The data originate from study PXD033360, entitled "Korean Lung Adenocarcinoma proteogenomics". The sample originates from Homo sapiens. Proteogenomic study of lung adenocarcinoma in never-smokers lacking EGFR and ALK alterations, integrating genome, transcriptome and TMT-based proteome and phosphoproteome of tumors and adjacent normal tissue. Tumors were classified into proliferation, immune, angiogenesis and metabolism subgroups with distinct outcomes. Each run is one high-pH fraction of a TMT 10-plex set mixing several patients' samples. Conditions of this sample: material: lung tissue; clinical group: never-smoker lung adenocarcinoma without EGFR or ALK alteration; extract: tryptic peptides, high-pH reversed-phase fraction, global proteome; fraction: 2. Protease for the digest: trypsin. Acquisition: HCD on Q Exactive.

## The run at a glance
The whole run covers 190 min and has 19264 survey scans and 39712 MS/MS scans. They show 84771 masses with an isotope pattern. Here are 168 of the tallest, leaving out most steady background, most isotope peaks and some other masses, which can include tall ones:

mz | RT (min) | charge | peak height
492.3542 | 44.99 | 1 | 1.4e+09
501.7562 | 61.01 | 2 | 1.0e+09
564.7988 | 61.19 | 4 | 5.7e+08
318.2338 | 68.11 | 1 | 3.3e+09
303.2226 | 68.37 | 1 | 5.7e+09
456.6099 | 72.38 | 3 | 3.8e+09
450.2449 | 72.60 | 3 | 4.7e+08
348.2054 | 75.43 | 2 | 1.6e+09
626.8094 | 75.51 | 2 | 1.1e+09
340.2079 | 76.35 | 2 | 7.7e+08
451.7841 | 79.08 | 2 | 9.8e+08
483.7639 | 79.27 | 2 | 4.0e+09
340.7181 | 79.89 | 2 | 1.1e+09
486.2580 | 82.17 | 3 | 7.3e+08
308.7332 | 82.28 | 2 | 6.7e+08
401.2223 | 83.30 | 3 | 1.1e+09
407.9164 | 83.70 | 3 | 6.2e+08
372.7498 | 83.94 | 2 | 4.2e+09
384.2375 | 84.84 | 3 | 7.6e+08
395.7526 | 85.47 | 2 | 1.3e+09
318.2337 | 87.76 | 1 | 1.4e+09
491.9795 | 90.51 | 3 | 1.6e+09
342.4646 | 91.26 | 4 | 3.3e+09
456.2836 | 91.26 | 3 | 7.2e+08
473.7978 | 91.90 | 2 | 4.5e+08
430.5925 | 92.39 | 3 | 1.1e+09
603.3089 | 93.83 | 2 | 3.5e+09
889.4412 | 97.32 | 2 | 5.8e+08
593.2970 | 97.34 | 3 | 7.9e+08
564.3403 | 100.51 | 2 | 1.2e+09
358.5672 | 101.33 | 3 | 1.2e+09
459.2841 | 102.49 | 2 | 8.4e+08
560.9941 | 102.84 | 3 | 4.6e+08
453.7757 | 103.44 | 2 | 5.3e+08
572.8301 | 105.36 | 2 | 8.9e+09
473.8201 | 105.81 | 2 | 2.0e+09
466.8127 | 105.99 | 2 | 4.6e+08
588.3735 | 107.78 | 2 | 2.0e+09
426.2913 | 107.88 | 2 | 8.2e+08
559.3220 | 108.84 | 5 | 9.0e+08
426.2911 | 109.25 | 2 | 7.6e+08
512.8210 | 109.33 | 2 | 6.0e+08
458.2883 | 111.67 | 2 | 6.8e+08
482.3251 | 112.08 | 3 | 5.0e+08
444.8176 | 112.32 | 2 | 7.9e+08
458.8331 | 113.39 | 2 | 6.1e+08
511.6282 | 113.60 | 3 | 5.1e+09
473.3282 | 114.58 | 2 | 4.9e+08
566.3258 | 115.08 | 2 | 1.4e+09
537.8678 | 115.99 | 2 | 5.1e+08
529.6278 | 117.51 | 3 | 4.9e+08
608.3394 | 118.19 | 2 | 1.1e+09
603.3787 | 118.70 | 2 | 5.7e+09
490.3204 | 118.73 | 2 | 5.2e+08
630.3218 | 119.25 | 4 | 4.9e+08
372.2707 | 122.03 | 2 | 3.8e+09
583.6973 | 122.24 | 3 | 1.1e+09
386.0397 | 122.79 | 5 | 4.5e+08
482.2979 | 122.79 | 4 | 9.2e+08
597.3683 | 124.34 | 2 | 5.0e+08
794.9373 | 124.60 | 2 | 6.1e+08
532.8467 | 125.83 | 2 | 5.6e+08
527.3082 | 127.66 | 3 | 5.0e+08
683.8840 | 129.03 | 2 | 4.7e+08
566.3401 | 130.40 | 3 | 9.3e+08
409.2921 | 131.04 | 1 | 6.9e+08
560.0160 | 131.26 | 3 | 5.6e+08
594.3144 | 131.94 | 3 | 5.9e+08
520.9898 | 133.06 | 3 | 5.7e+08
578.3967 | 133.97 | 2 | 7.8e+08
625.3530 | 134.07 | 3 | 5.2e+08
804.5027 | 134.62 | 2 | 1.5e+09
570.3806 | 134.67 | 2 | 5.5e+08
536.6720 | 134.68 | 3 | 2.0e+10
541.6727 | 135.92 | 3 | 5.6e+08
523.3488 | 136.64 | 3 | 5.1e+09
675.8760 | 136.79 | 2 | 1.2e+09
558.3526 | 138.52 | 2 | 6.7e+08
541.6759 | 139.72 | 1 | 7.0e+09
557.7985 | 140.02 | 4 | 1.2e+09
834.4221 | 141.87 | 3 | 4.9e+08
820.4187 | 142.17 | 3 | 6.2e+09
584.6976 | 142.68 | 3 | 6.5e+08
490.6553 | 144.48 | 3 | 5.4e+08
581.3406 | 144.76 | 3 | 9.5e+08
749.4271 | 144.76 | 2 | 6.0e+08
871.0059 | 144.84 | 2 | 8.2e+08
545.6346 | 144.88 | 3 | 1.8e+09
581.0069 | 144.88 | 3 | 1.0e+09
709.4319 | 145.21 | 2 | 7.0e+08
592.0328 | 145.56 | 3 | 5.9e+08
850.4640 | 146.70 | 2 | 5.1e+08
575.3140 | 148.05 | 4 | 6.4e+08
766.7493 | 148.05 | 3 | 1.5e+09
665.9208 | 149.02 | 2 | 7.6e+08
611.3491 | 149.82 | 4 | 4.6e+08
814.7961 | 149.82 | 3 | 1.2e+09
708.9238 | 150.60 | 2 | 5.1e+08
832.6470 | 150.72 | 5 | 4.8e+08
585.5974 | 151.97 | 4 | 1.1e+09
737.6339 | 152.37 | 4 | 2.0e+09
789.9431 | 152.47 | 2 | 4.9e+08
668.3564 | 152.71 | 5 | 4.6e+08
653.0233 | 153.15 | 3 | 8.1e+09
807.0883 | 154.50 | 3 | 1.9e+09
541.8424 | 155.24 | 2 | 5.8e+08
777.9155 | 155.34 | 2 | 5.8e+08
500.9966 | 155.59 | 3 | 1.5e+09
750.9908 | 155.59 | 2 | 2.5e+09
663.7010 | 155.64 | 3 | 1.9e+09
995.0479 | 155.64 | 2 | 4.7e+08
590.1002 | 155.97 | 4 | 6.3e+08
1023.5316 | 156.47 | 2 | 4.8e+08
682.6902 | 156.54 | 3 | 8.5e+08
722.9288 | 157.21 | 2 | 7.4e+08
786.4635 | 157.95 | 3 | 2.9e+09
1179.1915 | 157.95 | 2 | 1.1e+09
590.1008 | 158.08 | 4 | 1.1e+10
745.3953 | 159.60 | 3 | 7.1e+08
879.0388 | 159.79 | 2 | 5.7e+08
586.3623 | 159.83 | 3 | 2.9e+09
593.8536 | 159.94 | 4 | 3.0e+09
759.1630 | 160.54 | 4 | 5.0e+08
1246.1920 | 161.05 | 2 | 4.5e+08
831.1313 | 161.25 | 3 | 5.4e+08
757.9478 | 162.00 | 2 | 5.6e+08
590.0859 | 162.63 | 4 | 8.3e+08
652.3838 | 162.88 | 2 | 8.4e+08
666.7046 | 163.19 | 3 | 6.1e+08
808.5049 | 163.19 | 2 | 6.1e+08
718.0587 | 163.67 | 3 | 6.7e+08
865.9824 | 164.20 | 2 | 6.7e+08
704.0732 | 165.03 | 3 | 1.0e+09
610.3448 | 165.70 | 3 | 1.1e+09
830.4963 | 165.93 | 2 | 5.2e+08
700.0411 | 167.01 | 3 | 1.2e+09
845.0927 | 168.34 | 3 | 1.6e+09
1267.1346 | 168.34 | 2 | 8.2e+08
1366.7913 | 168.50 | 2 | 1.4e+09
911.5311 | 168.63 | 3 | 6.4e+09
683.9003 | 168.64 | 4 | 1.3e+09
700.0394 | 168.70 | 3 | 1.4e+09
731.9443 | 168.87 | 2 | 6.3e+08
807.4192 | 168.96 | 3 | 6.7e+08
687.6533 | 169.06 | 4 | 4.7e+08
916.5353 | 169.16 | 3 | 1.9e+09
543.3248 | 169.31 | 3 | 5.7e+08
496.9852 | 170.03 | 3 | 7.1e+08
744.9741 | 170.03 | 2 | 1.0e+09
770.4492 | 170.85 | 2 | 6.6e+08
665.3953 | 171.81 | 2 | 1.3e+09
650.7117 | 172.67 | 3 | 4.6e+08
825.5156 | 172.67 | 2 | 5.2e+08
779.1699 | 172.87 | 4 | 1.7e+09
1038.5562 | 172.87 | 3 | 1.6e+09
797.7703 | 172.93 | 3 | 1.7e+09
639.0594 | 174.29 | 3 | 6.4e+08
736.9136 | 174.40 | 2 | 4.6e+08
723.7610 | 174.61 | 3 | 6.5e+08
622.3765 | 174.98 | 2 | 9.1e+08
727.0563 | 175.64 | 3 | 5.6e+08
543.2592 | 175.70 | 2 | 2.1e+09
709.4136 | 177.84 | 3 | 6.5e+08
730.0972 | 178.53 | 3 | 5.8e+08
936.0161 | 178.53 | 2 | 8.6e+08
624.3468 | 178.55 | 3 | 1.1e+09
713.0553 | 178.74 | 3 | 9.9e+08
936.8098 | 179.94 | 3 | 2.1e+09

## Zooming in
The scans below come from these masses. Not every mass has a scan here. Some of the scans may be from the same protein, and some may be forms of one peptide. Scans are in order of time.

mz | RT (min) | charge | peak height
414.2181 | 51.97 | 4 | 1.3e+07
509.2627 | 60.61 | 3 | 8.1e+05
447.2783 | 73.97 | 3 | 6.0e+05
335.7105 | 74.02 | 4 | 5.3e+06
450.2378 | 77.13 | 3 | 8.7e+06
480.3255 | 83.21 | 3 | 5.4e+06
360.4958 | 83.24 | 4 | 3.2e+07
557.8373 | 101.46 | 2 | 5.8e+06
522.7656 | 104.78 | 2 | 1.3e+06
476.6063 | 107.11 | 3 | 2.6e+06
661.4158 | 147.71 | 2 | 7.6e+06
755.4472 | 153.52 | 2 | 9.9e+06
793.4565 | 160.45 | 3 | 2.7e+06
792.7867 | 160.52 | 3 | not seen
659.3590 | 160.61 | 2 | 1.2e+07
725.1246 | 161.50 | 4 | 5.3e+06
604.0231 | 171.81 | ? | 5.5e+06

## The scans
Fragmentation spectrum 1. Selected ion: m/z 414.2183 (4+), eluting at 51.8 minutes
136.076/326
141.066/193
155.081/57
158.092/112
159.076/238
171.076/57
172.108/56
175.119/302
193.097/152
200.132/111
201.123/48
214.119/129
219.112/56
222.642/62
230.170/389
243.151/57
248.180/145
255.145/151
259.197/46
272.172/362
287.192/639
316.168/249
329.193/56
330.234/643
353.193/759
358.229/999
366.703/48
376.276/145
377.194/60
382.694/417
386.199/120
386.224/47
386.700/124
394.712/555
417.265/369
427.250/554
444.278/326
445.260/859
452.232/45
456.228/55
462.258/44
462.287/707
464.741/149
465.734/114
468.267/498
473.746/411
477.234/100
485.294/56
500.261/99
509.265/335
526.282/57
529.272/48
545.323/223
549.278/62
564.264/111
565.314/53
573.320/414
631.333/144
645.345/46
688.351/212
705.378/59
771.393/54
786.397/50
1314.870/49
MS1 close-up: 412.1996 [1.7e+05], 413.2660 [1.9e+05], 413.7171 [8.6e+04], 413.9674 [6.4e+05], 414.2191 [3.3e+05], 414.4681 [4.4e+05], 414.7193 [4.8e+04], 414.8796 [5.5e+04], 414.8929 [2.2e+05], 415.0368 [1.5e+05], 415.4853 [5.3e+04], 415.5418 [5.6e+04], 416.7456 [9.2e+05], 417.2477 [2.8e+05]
Labelled peaks:
358.229  b(2)
445.260  b(3)
353.193  y(6)²⁺
330.234  a(2)
287.192  b(1)
394.712  y(7)-H2O²⁺
427.250  b(3)-H2O
468.267  y(4)-NH3
573.320  b(4)
230.170  whole tag
417.265  a(3)
272.172  y(2)
136.076  imm. Y
175.119  y(1)
316.168  y(5)-NH3²⁺
159.076  int AS
545.323  a(4)
688.351  y(6)-NH3
141.066  int AS-H2O
255.145  y(2)-NH3
631.333  y(5)-NH3
158.092  y(1)-NH3
477.234  y(8)²⁺
377.194  int YGR
705.378  y(6)
243.151  y(4)²⁺
485.294  y(4)
259.197  a(1)
Peptide candidates: {"[+229.1629]-GASQAGM[+15.9949]TGYGRPR": "90%"}
Protein: Transgelin (TAGLN, Q01995)

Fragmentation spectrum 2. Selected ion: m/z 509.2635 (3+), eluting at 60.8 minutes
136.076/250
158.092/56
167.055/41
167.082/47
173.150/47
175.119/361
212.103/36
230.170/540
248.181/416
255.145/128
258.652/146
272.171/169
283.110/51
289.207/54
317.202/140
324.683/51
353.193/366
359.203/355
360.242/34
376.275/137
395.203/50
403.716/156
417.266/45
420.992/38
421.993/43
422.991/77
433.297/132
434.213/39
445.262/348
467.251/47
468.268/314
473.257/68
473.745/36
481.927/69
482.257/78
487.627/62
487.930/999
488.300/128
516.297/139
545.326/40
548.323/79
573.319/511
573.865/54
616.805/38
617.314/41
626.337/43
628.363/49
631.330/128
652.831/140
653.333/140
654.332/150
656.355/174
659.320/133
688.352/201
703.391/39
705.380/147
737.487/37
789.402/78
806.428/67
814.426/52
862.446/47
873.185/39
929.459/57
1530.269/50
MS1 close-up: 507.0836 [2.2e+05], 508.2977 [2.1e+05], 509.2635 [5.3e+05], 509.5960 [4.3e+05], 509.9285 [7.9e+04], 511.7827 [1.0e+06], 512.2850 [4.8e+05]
Relative to scan 1, this peptide measures about 128.08 Da lighter. Recurring here: that scan's y(1), y(2), y(6) and y(6)²⁺.
Labelled peaks:
487.930  prec-CH4SO³⁺
230.170  whole tag
573.319  b(4)
353.193  y(6)²⁺
175.119  y(1)
445.262  b(2)
468.268  y(4)-NH3
136.076  imm. Y
688.352  y(6)-NH3
656.355  b(5)-CH4SO
272.171  y(2)
403.716  y(7)²⁺
705.380  y(6)
317.202  b(1)
516.297  b(3)
488.300  a(3)
631.330  y(5)-NH3
255.145  y(2)-NH3
789.402  y(7)-NH3
806.428  y(7)
158.092  y(1)-NH3
289.207  a(1)
814.426  b(7)-CH4SO
324.683  y(5)²⁺
395.203  y(7)-NH3²⁺
417.266  a(2)
545.326  a(4)
434.213  int GYGR
Peptide candidates: {"[+229.1629]-SQAGM[+15.9949]TGYGRPR": "99%"}
Protein: Transgelin (TAGLN, Q01995)

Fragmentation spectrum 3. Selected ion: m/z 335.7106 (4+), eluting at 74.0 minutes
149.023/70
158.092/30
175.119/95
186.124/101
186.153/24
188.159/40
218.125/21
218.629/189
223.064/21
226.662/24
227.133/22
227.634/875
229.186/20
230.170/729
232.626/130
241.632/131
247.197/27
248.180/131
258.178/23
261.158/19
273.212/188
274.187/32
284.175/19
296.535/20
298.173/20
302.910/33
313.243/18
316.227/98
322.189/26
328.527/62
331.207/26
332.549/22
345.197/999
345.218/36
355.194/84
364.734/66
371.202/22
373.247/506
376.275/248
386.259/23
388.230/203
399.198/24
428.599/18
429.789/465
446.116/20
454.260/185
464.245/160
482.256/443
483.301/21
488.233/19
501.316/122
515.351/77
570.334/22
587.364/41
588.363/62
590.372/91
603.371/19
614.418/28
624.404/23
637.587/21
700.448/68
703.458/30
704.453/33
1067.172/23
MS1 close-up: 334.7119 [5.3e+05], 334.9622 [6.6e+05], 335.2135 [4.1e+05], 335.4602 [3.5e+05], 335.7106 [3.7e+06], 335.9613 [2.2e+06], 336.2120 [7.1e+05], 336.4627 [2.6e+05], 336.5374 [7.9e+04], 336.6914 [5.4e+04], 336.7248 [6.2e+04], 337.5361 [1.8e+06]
Labelled peaks:
345.197  b(1)
230.170  whole tag
373.247  y(4)²⁺
429.789  y(5)²⁺
482.256  b(2)
376.275  y(1)
454.260  a(2)
464.245  b(2)-H2O
241.632  b(2)²⁺
232.626  b(2)-H2O²⁺
316.227  y(3)²⁺
355.194  b(4)²⁺
515.351  y(2)-NH3
364.734  y(4)-NH3²⁺
614.418  y(3)-NH3
322.189  b(6)³⁺
331.207  prec-H2O⁴⁺
258.178  y(2)-NH3²⁺
332.549  y(6)³⁺
483.301  int LNVR
298.173  b(3)²⁺
Peptide candidates: {"[+229.1629]-DHLNVRK[+229.1629]": "98%"}
Protein: Isobutyryl-CoA dehydrogenase, mitochondrial (ACAD8, Q9UKU7)

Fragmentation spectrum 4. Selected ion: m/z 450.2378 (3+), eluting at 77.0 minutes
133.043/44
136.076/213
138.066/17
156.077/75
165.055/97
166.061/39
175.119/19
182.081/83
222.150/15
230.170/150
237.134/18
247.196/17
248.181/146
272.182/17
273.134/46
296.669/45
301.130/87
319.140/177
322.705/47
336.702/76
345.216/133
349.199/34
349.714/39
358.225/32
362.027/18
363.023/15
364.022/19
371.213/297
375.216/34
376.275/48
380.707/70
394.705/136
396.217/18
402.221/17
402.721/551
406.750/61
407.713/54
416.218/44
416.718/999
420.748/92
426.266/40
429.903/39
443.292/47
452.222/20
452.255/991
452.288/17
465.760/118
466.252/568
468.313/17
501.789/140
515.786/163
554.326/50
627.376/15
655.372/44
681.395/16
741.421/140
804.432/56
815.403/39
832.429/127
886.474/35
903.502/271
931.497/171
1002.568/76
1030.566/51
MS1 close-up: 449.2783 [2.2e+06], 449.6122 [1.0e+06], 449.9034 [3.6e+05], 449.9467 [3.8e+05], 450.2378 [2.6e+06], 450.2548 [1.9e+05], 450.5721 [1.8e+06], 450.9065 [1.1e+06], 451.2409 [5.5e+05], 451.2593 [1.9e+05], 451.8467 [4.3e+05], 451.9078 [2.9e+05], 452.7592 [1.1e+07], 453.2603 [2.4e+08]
Labelled peaks:
416.718  b(5)²⁺
466.252  b(6)²⁺
903.502  a(6)
136.076  imm. Y
319.140  y(2)
931.497  b(6)
515.786  b(7)²⁺
230.170  whole tag
832.429  b(5)
301.130  y(2)-H2O
182.081  y(1)
1002.568  a(7)
336.702  b(4)²⁺
804.432  a(5)
407.713  b(5)-H2O²⁺
1030.566  b(7)
554.326  b(3)-NH3
443.292  b(2)
133.043  imm. C(cam)
655.372  b(4)-NH3
426.266  b(2)-NH3
815.403  b(5)-NH3
222.150  b(2)²⁺
Peptide candidates: {"[+229.1629]-RGQTC[+57.0215]VVHY": "99%"}
Protein: Peptidyl-prolyl cis-trans isomerase FKBP1A (FKBP1A, P62942)

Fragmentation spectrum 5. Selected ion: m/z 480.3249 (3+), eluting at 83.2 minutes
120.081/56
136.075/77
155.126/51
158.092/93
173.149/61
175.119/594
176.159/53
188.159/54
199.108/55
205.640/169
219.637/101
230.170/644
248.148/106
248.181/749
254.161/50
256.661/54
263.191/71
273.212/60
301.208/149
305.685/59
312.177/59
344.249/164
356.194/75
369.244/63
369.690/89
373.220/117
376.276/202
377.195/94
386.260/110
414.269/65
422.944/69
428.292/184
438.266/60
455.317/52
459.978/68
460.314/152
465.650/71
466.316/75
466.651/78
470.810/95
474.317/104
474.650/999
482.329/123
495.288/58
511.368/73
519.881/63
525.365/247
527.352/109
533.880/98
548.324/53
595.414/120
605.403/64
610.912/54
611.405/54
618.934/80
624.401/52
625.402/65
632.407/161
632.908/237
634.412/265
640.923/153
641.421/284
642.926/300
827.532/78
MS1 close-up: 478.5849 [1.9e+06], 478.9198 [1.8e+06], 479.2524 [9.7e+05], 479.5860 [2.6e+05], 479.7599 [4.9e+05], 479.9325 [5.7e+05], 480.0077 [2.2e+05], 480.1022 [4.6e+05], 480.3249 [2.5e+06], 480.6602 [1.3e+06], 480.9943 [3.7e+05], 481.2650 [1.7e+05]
Labelled peaks:
474.650  prec-NH3³⁺
230.170  whole tag
175.119  y(1)
525.365  b(5)-NH3²⁺
482.329  b(2)-NH3
595.414  b(3)-NH3
373.220  y(3)
527.352  y(7)²⁺
533.880  b(5)²⁺
470.810  y(6)²⁺
158.092  y(1)-NH3
827.532  y(5)
356.194  y(3)-NH3
414.269  y(5)²⁺
Peptide candidates: {"[+229.1629]-RILPK[+229.1629]PTR": "99%"}
Protein: Small ribosomal subunit protein eS7 (RPS7, P62081)

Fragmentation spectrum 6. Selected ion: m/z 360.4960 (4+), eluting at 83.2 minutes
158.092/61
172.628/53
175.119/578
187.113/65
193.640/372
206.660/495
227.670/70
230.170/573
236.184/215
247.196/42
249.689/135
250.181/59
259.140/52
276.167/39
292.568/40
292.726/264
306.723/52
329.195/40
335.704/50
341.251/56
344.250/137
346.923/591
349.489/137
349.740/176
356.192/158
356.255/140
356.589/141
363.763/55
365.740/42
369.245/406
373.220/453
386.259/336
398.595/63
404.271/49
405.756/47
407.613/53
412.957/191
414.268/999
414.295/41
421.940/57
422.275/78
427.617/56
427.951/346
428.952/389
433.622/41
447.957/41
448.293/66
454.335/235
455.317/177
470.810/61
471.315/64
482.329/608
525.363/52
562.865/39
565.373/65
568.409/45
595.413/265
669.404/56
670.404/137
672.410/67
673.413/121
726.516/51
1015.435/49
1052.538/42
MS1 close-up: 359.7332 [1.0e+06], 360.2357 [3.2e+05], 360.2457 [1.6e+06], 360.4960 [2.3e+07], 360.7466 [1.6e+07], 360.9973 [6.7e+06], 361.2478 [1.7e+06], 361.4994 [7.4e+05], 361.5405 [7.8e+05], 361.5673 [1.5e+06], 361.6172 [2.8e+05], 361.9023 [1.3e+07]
Same neutral mass as scan 5, at another charge and at about the same time. The peaks in common include scan 5's y(1), y(3), y(5)²⁺ and y(6)²⁺.
Labelled peaks:
414.268  y(5)²⁺
482.329  b(2)-NH3
175.119  y(1)
230.170  whole tag
373.220  y(3)
193.640  b(1)²⁺
595.413  b(3)-NH3
356.192  y(3)-NH3
356.589  b(5)³⁺ iso1
356.255  b(5)³⁺
187.113  y(3)²⁺
471.315  y(6)²⁺ iso1
470.810  y(6)²⁺
158.092  y(1)-NH3
250.181  b(2)²⁺
259.140  y(2)-NH3
306.723  b(3)²⁺
525.363  b(5)-NH3²⁺
405.756  y(5)-NH3²⁺
365.740  y(4)²⁺
276.167  y(2)
Peptide candidates: {"[+229.1629]-RILPK[+229.1629]PTR": "99%"}
Protein: Small ribosomal subunit protein eS7 (RPS7, P62081)

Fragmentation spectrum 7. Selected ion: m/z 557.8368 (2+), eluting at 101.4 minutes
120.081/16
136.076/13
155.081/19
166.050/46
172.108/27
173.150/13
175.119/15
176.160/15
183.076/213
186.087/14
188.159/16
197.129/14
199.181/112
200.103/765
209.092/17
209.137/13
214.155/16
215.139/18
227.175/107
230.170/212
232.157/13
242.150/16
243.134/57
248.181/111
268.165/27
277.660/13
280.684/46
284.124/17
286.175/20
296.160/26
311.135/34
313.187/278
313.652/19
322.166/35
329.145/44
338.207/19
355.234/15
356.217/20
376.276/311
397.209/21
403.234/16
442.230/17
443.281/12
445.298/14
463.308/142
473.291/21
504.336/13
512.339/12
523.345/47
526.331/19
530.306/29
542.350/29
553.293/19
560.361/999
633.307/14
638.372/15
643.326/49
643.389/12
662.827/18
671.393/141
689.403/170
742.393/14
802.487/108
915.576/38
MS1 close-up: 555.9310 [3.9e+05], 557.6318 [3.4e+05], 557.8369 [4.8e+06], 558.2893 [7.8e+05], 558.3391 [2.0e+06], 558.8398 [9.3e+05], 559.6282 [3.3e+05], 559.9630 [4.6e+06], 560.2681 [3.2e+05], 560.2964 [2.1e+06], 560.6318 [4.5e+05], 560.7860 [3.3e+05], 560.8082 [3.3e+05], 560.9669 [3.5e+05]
Labelled peaks:
560.361  y(3)
200.103  b(2)
376.276  y(1)
313.187  b(3)
183.076  b(2)-NH3
230.170  whole tag
689.403  y(4)
463.308  y(2)
671.393  y(4)-H2O
199.181  int LL-CO
802.487  y(5)
227.175  int LL
243.134  int LE
915.576  y(6)
542.350  y(3)-H2O
172.108  a(2)
296.160  b(3)-NH3
356.217  int LLE
338.207  int LLE-H2O
215.139  int LE-CO
242.150  int QL
214.155  int QL-CO
355.234  int QLL
445.298  y(2)-H2O
Peptide candidates: {"AQLLEPSK[+229.1629]": "99%"}
Protein: Developmentally-regulated GTP-binding protein 2 (DRG2, P55039)

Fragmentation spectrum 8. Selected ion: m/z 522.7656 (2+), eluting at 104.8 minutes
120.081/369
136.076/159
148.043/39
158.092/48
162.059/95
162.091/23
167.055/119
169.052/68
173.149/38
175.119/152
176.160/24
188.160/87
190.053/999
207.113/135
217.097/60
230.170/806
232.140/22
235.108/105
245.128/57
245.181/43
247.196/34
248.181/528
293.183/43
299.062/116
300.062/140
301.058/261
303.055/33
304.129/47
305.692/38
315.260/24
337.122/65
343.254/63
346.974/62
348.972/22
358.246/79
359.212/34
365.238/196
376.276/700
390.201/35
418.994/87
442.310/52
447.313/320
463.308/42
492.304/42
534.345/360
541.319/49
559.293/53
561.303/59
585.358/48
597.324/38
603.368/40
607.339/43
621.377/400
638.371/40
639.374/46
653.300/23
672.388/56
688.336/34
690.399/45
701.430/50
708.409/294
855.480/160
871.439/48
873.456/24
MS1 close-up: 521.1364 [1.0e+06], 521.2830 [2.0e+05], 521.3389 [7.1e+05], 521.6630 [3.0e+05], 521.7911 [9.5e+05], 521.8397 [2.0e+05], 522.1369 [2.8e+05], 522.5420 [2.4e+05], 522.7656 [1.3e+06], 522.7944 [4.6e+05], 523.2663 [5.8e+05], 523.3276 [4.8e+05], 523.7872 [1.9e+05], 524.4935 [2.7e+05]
Labelled peaks:
190.053  b(1)
230.170  whole tag
376.276  y(1)
621.377  y(4)
120.081  imm. F
534.345  y(3)
447.313  y(2)
708.409  y(5)
855.480  y(6)
207.113  int FS-CO
235.108  int FS
162.059  a(1)
337.122  b(2)
217.097  int FS-H2O
690.399  y(5)-H2O
603.368  y(4)-H2O
Peptide candidates: {"[+42.0106]-M[+15.9949]FSSSAK[+229.1629]": "99%"}
Protein: Small ribosomal subunit protein eS7 (RPS7, P62081)

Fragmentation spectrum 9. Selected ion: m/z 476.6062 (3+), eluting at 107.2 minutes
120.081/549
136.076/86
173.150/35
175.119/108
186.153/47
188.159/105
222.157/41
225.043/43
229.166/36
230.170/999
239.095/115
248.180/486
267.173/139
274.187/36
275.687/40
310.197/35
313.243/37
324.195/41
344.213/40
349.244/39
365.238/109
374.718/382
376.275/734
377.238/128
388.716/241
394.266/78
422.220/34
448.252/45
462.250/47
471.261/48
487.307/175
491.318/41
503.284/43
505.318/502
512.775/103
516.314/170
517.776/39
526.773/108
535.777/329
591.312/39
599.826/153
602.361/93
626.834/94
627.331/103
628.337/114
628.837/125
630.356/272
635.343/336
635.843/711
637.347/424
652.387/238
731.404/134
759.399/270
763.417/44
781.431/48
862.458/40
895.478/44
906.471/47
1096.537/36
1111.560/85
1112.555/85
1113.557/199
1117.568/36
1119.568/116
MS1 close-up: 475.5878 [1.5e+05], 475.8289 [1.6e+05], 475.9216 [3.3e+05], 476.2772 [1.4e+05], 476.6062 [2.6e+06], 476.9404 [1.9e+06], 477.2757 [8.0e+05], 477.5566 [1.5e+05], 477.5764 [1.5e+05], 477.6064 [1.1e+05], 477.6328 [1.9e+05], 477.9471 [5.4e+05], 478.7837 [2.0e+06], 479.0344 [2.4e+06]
Labelled peaks:
230.170  whole tag
376.275  y(1)
120.081  imm. F
505.318  y(2)
630.356  b(3)-NH3
759.399  b(4)-NH3
388.716  b(4)²⁺
652.387  y(3)
487.307  y(2)-H2O
516.314  b(2)-NH3
267.173  b(2)²⁺
377.238  b(1)
526.773  b(6)²⁺
781.431  y(4)
462.250  b(5)²⁺
906.471  b(5)-NH3
895.478  y(5)
763.417  y(4)-H2O
324.195  b(3)²⁺
349.244  a(1)
Peptide candidates: {"[+229.1629]-FRNEFEK[+229.1629]": "99%"}
Protein: Phytanoyl-CoA dioxygenase, peroxisomal (PHYH, O14832)

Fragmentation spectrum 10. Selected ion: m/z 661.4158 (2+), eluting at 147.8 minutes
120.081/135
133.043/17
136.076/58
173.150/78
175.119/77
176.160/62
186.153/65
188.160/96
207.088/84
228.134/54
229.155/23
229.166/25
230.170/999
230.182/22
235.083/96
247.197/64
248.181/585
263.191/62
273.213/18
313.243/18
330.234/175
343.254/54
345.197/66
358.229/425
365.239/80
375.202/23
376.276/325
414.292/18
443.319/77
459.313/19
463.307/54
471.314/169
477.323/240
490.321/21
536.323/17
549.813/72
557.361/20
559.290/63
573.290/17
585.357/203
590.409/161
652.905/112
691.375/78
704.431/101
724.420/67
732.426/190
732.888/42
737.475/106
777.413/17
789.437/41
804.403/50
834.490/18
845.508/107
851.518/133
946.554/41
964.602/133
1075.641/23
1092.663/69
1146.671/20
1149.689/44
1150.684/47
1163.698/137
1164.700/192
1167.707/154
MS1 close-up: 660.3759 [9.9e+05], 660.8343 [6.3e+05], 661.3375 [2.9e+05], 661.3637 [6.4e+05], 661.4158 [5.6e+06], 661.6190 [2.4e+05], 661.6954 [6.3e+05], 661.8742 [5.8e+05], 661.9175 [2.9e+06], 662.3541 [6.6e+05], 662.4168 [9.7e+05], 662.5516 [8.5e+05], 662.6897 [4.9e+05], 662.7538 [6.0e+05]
Labelled peaks:
230.170  whole tag
358.229  b(1)
376.276  y(1)
477.323  y(2)
585.357  b(3)
732.426  b(4)
330.234  a(1)
471.314  b(2)
590.409  y(3)
120.081  imm. F
851.518  y(5)
964.602  y(6)
652.905  prec-NH3²⁺
845.508  b(5)
737.475  y(4)
704.431  a(4)
443.319  a(2)
228.134  int LN
946.554  b(6)
375.202  int LNF
557.361  a(3)
459.313  y(2)-H2O
834.490  y(5)-NH3
Peptide candidates: {"[+229.1629]-QLNFLTK[+229.1629]": "99%"}
Protein: Scaffold protein ILK (ILK, Q13418)

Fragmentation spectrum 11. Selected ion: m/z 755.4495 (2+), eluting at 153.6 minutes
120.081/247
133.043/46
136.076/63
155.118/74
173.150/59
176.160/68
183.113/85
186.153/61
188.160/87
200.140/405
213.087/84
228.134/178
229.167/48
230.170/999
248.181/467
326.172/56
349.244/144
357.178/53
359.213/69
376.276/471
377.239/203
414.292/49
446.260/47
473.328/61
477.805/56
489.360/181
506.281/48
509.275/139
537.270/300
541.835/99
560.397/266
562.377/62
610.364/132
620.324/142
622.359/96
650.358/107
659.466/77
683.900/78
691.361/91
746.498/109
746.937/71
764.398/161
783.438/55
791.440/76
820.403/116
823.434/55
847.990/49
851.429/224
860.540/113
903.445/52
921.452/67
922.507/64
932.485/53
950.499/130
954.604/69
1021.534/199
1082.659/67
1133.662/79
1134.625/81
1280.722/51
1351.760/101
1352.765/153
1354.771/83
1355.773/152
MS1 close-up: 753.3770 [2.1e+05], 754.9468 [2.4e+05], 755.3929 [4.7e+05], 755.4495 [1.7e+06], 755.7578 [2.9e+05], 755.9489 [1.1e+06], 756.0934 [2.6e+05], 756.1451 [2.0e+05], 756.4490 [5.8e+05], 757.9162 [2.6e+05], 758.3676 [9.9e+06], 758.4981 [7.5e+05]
Labelled peaks:
230.170  whole tag
376.276  y(1)
200.140  int IN-CO
537.270  b(2)
560.397  y(3)
120.081  imm. F
851.429  b(5)
377.239  b(1)
1021.534  b(7)
489.360  y(2)
228.134  int IN
764.398  b(4)
349.244  a(1)
509.275  a(2)
950.499  b(6)
860.540  y(6)
746.498  y(5)
650.358  b(3)
622.359  a(3)
1134.625  b(8)
1133.662  y(8)
659.466  y(4)
746.937  prec-NH3²⁺
922.507  a(6)
823.434  a(5)
932.485  b(6)-H2O
133.043  imm. C(cam)
Peptide candidates: {"[+229.1629]-FC[+57.0215]INSVALK[+229.1629]": "99%"}
Protein: Methionine-R-sulfoxide reductase B2, mitochondrial (MSRB2, Q9Y3D2)

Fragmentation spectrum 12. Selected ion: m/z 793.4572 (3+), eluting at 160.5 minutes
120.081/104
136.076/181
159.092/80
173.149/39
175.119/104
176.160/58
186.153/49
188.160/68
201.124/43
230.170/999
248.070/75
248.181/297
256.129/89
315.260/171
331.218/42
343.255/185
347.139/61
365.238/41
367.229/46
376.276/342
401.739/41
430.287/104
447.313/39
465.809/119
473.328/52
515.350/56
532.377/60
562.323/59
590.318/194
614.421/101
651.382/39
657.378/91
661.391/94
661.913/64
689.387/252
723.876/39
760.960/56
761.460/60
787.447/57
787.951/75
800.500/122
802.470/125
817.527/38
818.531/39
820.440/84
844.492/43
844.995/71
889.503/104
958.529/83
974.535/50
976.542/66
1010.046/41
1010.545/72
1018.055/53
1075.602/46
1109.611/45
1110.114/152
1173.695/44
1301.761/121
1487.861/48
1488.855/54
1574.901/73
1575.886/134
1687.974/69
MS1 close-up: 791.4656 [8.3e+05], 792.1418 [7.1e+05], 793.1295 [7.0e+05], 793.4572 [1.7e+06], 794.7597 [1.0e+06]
Labelled peaks:
230.170  whole tag
376.276  y(1)
689.387  b(4)
590.318  b(3)
343.255  b(1)
315.260  a(1)
802.470  b(5)
800.500  y(4)-NH3
1301.761  y(9)
465.809  y(5)²⁺
889.503  b(6)
430.287  b(2)
614.421  y(3)-NH3
661.391  a(4)
958.529  b(7)-H2O
159.092  imm. W
248.070  int SC[+57.0215]
787.951  y(12)²⁺
1574.901  y(12)
844.995  y(13)²⁺ iso1
1687.974  y(13)
976.542  b(7)
347.139  int SC[+57.0215]V
532.377  y(2)
562.323  a(3)
515.350  y(2)-NH3
1488.855  y(11) iso1
1487.861  y(11)
1075.602  b(8)
1173.695  y(7)
201.124  int IS
844.492  y(13)²⁺
651.382  y(9)²⁺
818.531  y(4) iso1
817.527  y(4)
Peptide candidates: {"[+229.1629]-LSC[+57.0215]VISSVGANEIWVRK[+229.1629] at M+2": "99%"}
Protein: Sin3 histone deacetylase corepressor complex component SDS3 (SUDS3, Q9H7L9)

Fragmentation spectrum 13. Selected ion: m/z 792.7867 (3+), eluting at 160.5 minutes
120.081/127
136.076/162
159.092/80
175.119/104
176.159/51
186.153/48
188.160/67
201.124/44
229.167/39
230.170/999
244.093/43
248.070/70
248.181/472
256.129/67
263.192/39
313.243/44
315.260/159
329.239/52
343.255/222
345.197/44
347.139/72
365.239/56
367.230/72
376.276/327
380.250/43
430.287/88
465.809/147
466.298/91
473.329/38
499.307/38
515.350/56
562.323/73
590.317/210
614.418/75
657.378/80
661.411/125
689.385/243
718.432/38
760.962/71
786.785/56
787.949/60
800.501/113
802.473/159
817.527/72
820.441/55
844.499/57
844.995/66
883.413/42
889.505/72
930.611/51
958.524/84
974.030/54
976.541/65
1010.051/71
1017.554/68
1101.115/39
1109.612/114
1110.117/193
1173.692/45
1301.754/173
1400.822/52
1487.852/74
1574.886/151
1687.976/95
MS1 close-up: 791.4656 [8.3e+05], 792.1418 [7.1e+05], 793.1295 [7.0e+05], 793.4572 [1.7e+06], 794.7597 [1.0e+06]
Labelled peaks:
230.170  whole tag
376.276  y(1)
689.385  b(4)
343.255  b(1)
590.317  b(3)
1301.754  y(9)
315.260  a(1)
802.473  b(5)
1574.886  y(12)
465.809  y(5)²⁺
800.501  y(4)-NH3
1687.976  y(13)
430.287  b(2)
958.524  b(7)-H2O
159.092  imm. W
614.418  y(3)-NH3
1487.852  y(11)
562.323  a(3)
889.505  b(6)
817.527  y(4)
347.139  int SC[+57.0215]V
248.070  int SC[+57.0215]
1017.554  y(16)²⁺
844.995  y(13)²⁺ iso1
976.541  b(7)
787.949  y(12)²⁺
844.499  y(13)²⁺
786.785  prec-H2O³⁺
515.350  y(2)-NH3
974.030  y(15)²⁺
1400.822  y(10)
930.611  y(5)
1173.692  y(7)
201.124  int IS
244.093  int NE
Peptide candidates: {"[+229.1629]-LSC[+57.0215]VISSVGANEIWVRK[+229.1629]": "99%"}
Protein: Sin3 histone deacetylase corepressor complex component SDS3 (SUDS3, Q9H7L9)

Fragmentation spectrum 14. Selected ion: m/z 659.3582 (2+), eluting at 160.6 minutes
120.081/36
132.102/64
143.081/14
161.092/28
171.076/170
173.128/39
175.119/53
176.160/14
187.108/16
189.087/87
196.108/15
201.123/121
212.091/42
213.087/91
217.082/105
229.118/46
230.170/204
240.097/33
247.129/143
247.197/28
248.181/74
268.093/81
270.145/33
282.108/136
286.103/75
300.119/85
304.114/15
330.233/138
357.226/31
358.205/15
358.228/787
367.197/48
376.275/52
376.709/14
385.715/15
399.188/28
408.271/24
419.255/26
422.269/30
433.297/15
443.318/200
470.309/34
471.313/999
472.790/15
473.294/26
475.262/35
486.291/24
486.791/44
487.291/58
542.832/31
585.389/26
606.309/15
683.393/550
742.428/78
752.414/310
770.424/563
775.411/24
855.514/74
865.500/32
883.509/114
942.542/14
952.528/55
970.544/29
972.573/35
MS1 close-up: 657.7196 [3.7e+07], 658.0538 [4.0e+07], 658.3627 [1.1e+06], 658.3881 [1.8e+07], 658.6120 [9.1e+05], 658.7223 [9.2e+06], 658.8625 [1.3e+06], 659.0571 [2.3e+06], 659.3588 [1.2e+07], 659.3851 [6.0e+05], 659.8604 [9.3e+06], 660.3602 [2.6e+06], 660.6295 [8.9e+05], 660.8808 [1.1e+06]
Labelled peaks:
471.313  b(2)
358.228  b(1)
770.424  b(5)
683.393  b(4)
752.414  b(5)-H2O
230.170  whole tag
443.318  a(2)
171.076  int ST-H2O
247.129  y(2)
330.233  a(1)
282.108  int PDS-H2O
201.123  int SL
883.509  b(6)
217.082  int TD
213.087  int PD
189.087  int ST
300.119  int PDS
742.428  a(5)
286.103  int STD-H2O
855.514  a(6)
132.102  y(1)
952.528  b(7)-H2O
229.118  y(2)-H2O
173.128  int SL-CO
865.500  b(6)-H2O
970.544  b(7)
161.092  int ST-CO
304.114  int STD
942.542  a(7)
Peptide candidates: {"[+229.1629]-QIPDSLSTDL": "99%"}
Protein: Dedicator of cytokinesis protein 2 (DOCK2, Q92608)

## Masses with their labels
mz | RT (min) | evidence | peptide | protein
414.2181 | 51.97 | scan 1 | [+229.1629]-GASQAGM[+15.9949]TGYGRPR | TAGLN
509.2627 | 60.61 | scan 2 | [+229.1629]-SQAGM[+15.9949]TGYGRPR | TAGLN
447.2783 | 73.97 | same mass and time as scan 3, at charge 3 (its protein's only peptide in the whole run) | [+229.1629]-DHLNVRK[+229.1629] | ACAD8 (rests on one peptide)
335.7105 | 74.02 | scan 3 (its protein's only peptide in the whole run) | [+229.1629]-DHLNVRK[+229.1629] | ACAD8 (rests on one peptide)
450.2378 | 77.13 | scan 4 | [+229.1629]-RGQTC[+57.0215]VVHY | FKBP1A
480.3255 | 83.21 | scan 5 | [+229.1629]-RILPK[+229.1629]PTR | RPS7
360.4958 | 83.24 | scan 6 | [+229.1629]-RILPK[+229.1629]PTR | RPS7
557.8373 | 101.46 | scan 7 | AQLLEPSK[+229.1629] | DRG2
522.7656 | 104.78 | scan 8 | [+42.0106]-M[+15.9949]FSSSAK[+229.1629] | RPS7
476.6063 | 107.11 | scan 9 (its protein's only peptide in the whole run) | [+229.1629]-FRNEFEK[+229.1629] | PHYH (rests on one peptide)
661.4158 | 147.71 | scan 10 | [+229.1629]-QLNFLTK[+229.1629] | ILK
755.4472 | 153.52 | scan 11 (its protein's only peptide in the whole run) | [+229.1629]-FC[+57.0215]INSVALK[+229.1629] | MSRB2 (rests on one peptide)
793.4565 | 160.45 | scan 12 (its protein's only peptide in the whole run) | [+229.1629]-LSC[+57.0215]VISSVGANEIWVRK[+229.1629] at M+2 | SUDS3 (rests on one peptide)
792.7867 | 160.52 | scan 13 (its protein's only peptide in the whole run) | [+229.1629]-LSC[+57.0215]VISSVGANEIWVRK[+229.1629] | SUDS3 (rests on one peptide)
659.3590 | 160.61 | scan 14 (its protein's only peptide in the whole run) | [+229.1629]-QIPDSLSTDL | DOCK2 (rests on one peptide)
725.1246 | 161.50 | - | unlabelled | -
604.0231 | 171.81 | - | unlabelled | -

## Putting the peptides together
- Scans 1 and 2: 2 peptides of Transgelin (TAGLN, Q01995). These scans cover residues 184-197 of its 201 residues.
- Scans 5, 6 and 8: 2 peptides of Small ribosomal subunit protein eS7 (RPS7, P62081). These scans cover residues 1-7 and 99-106 of its 194 residues.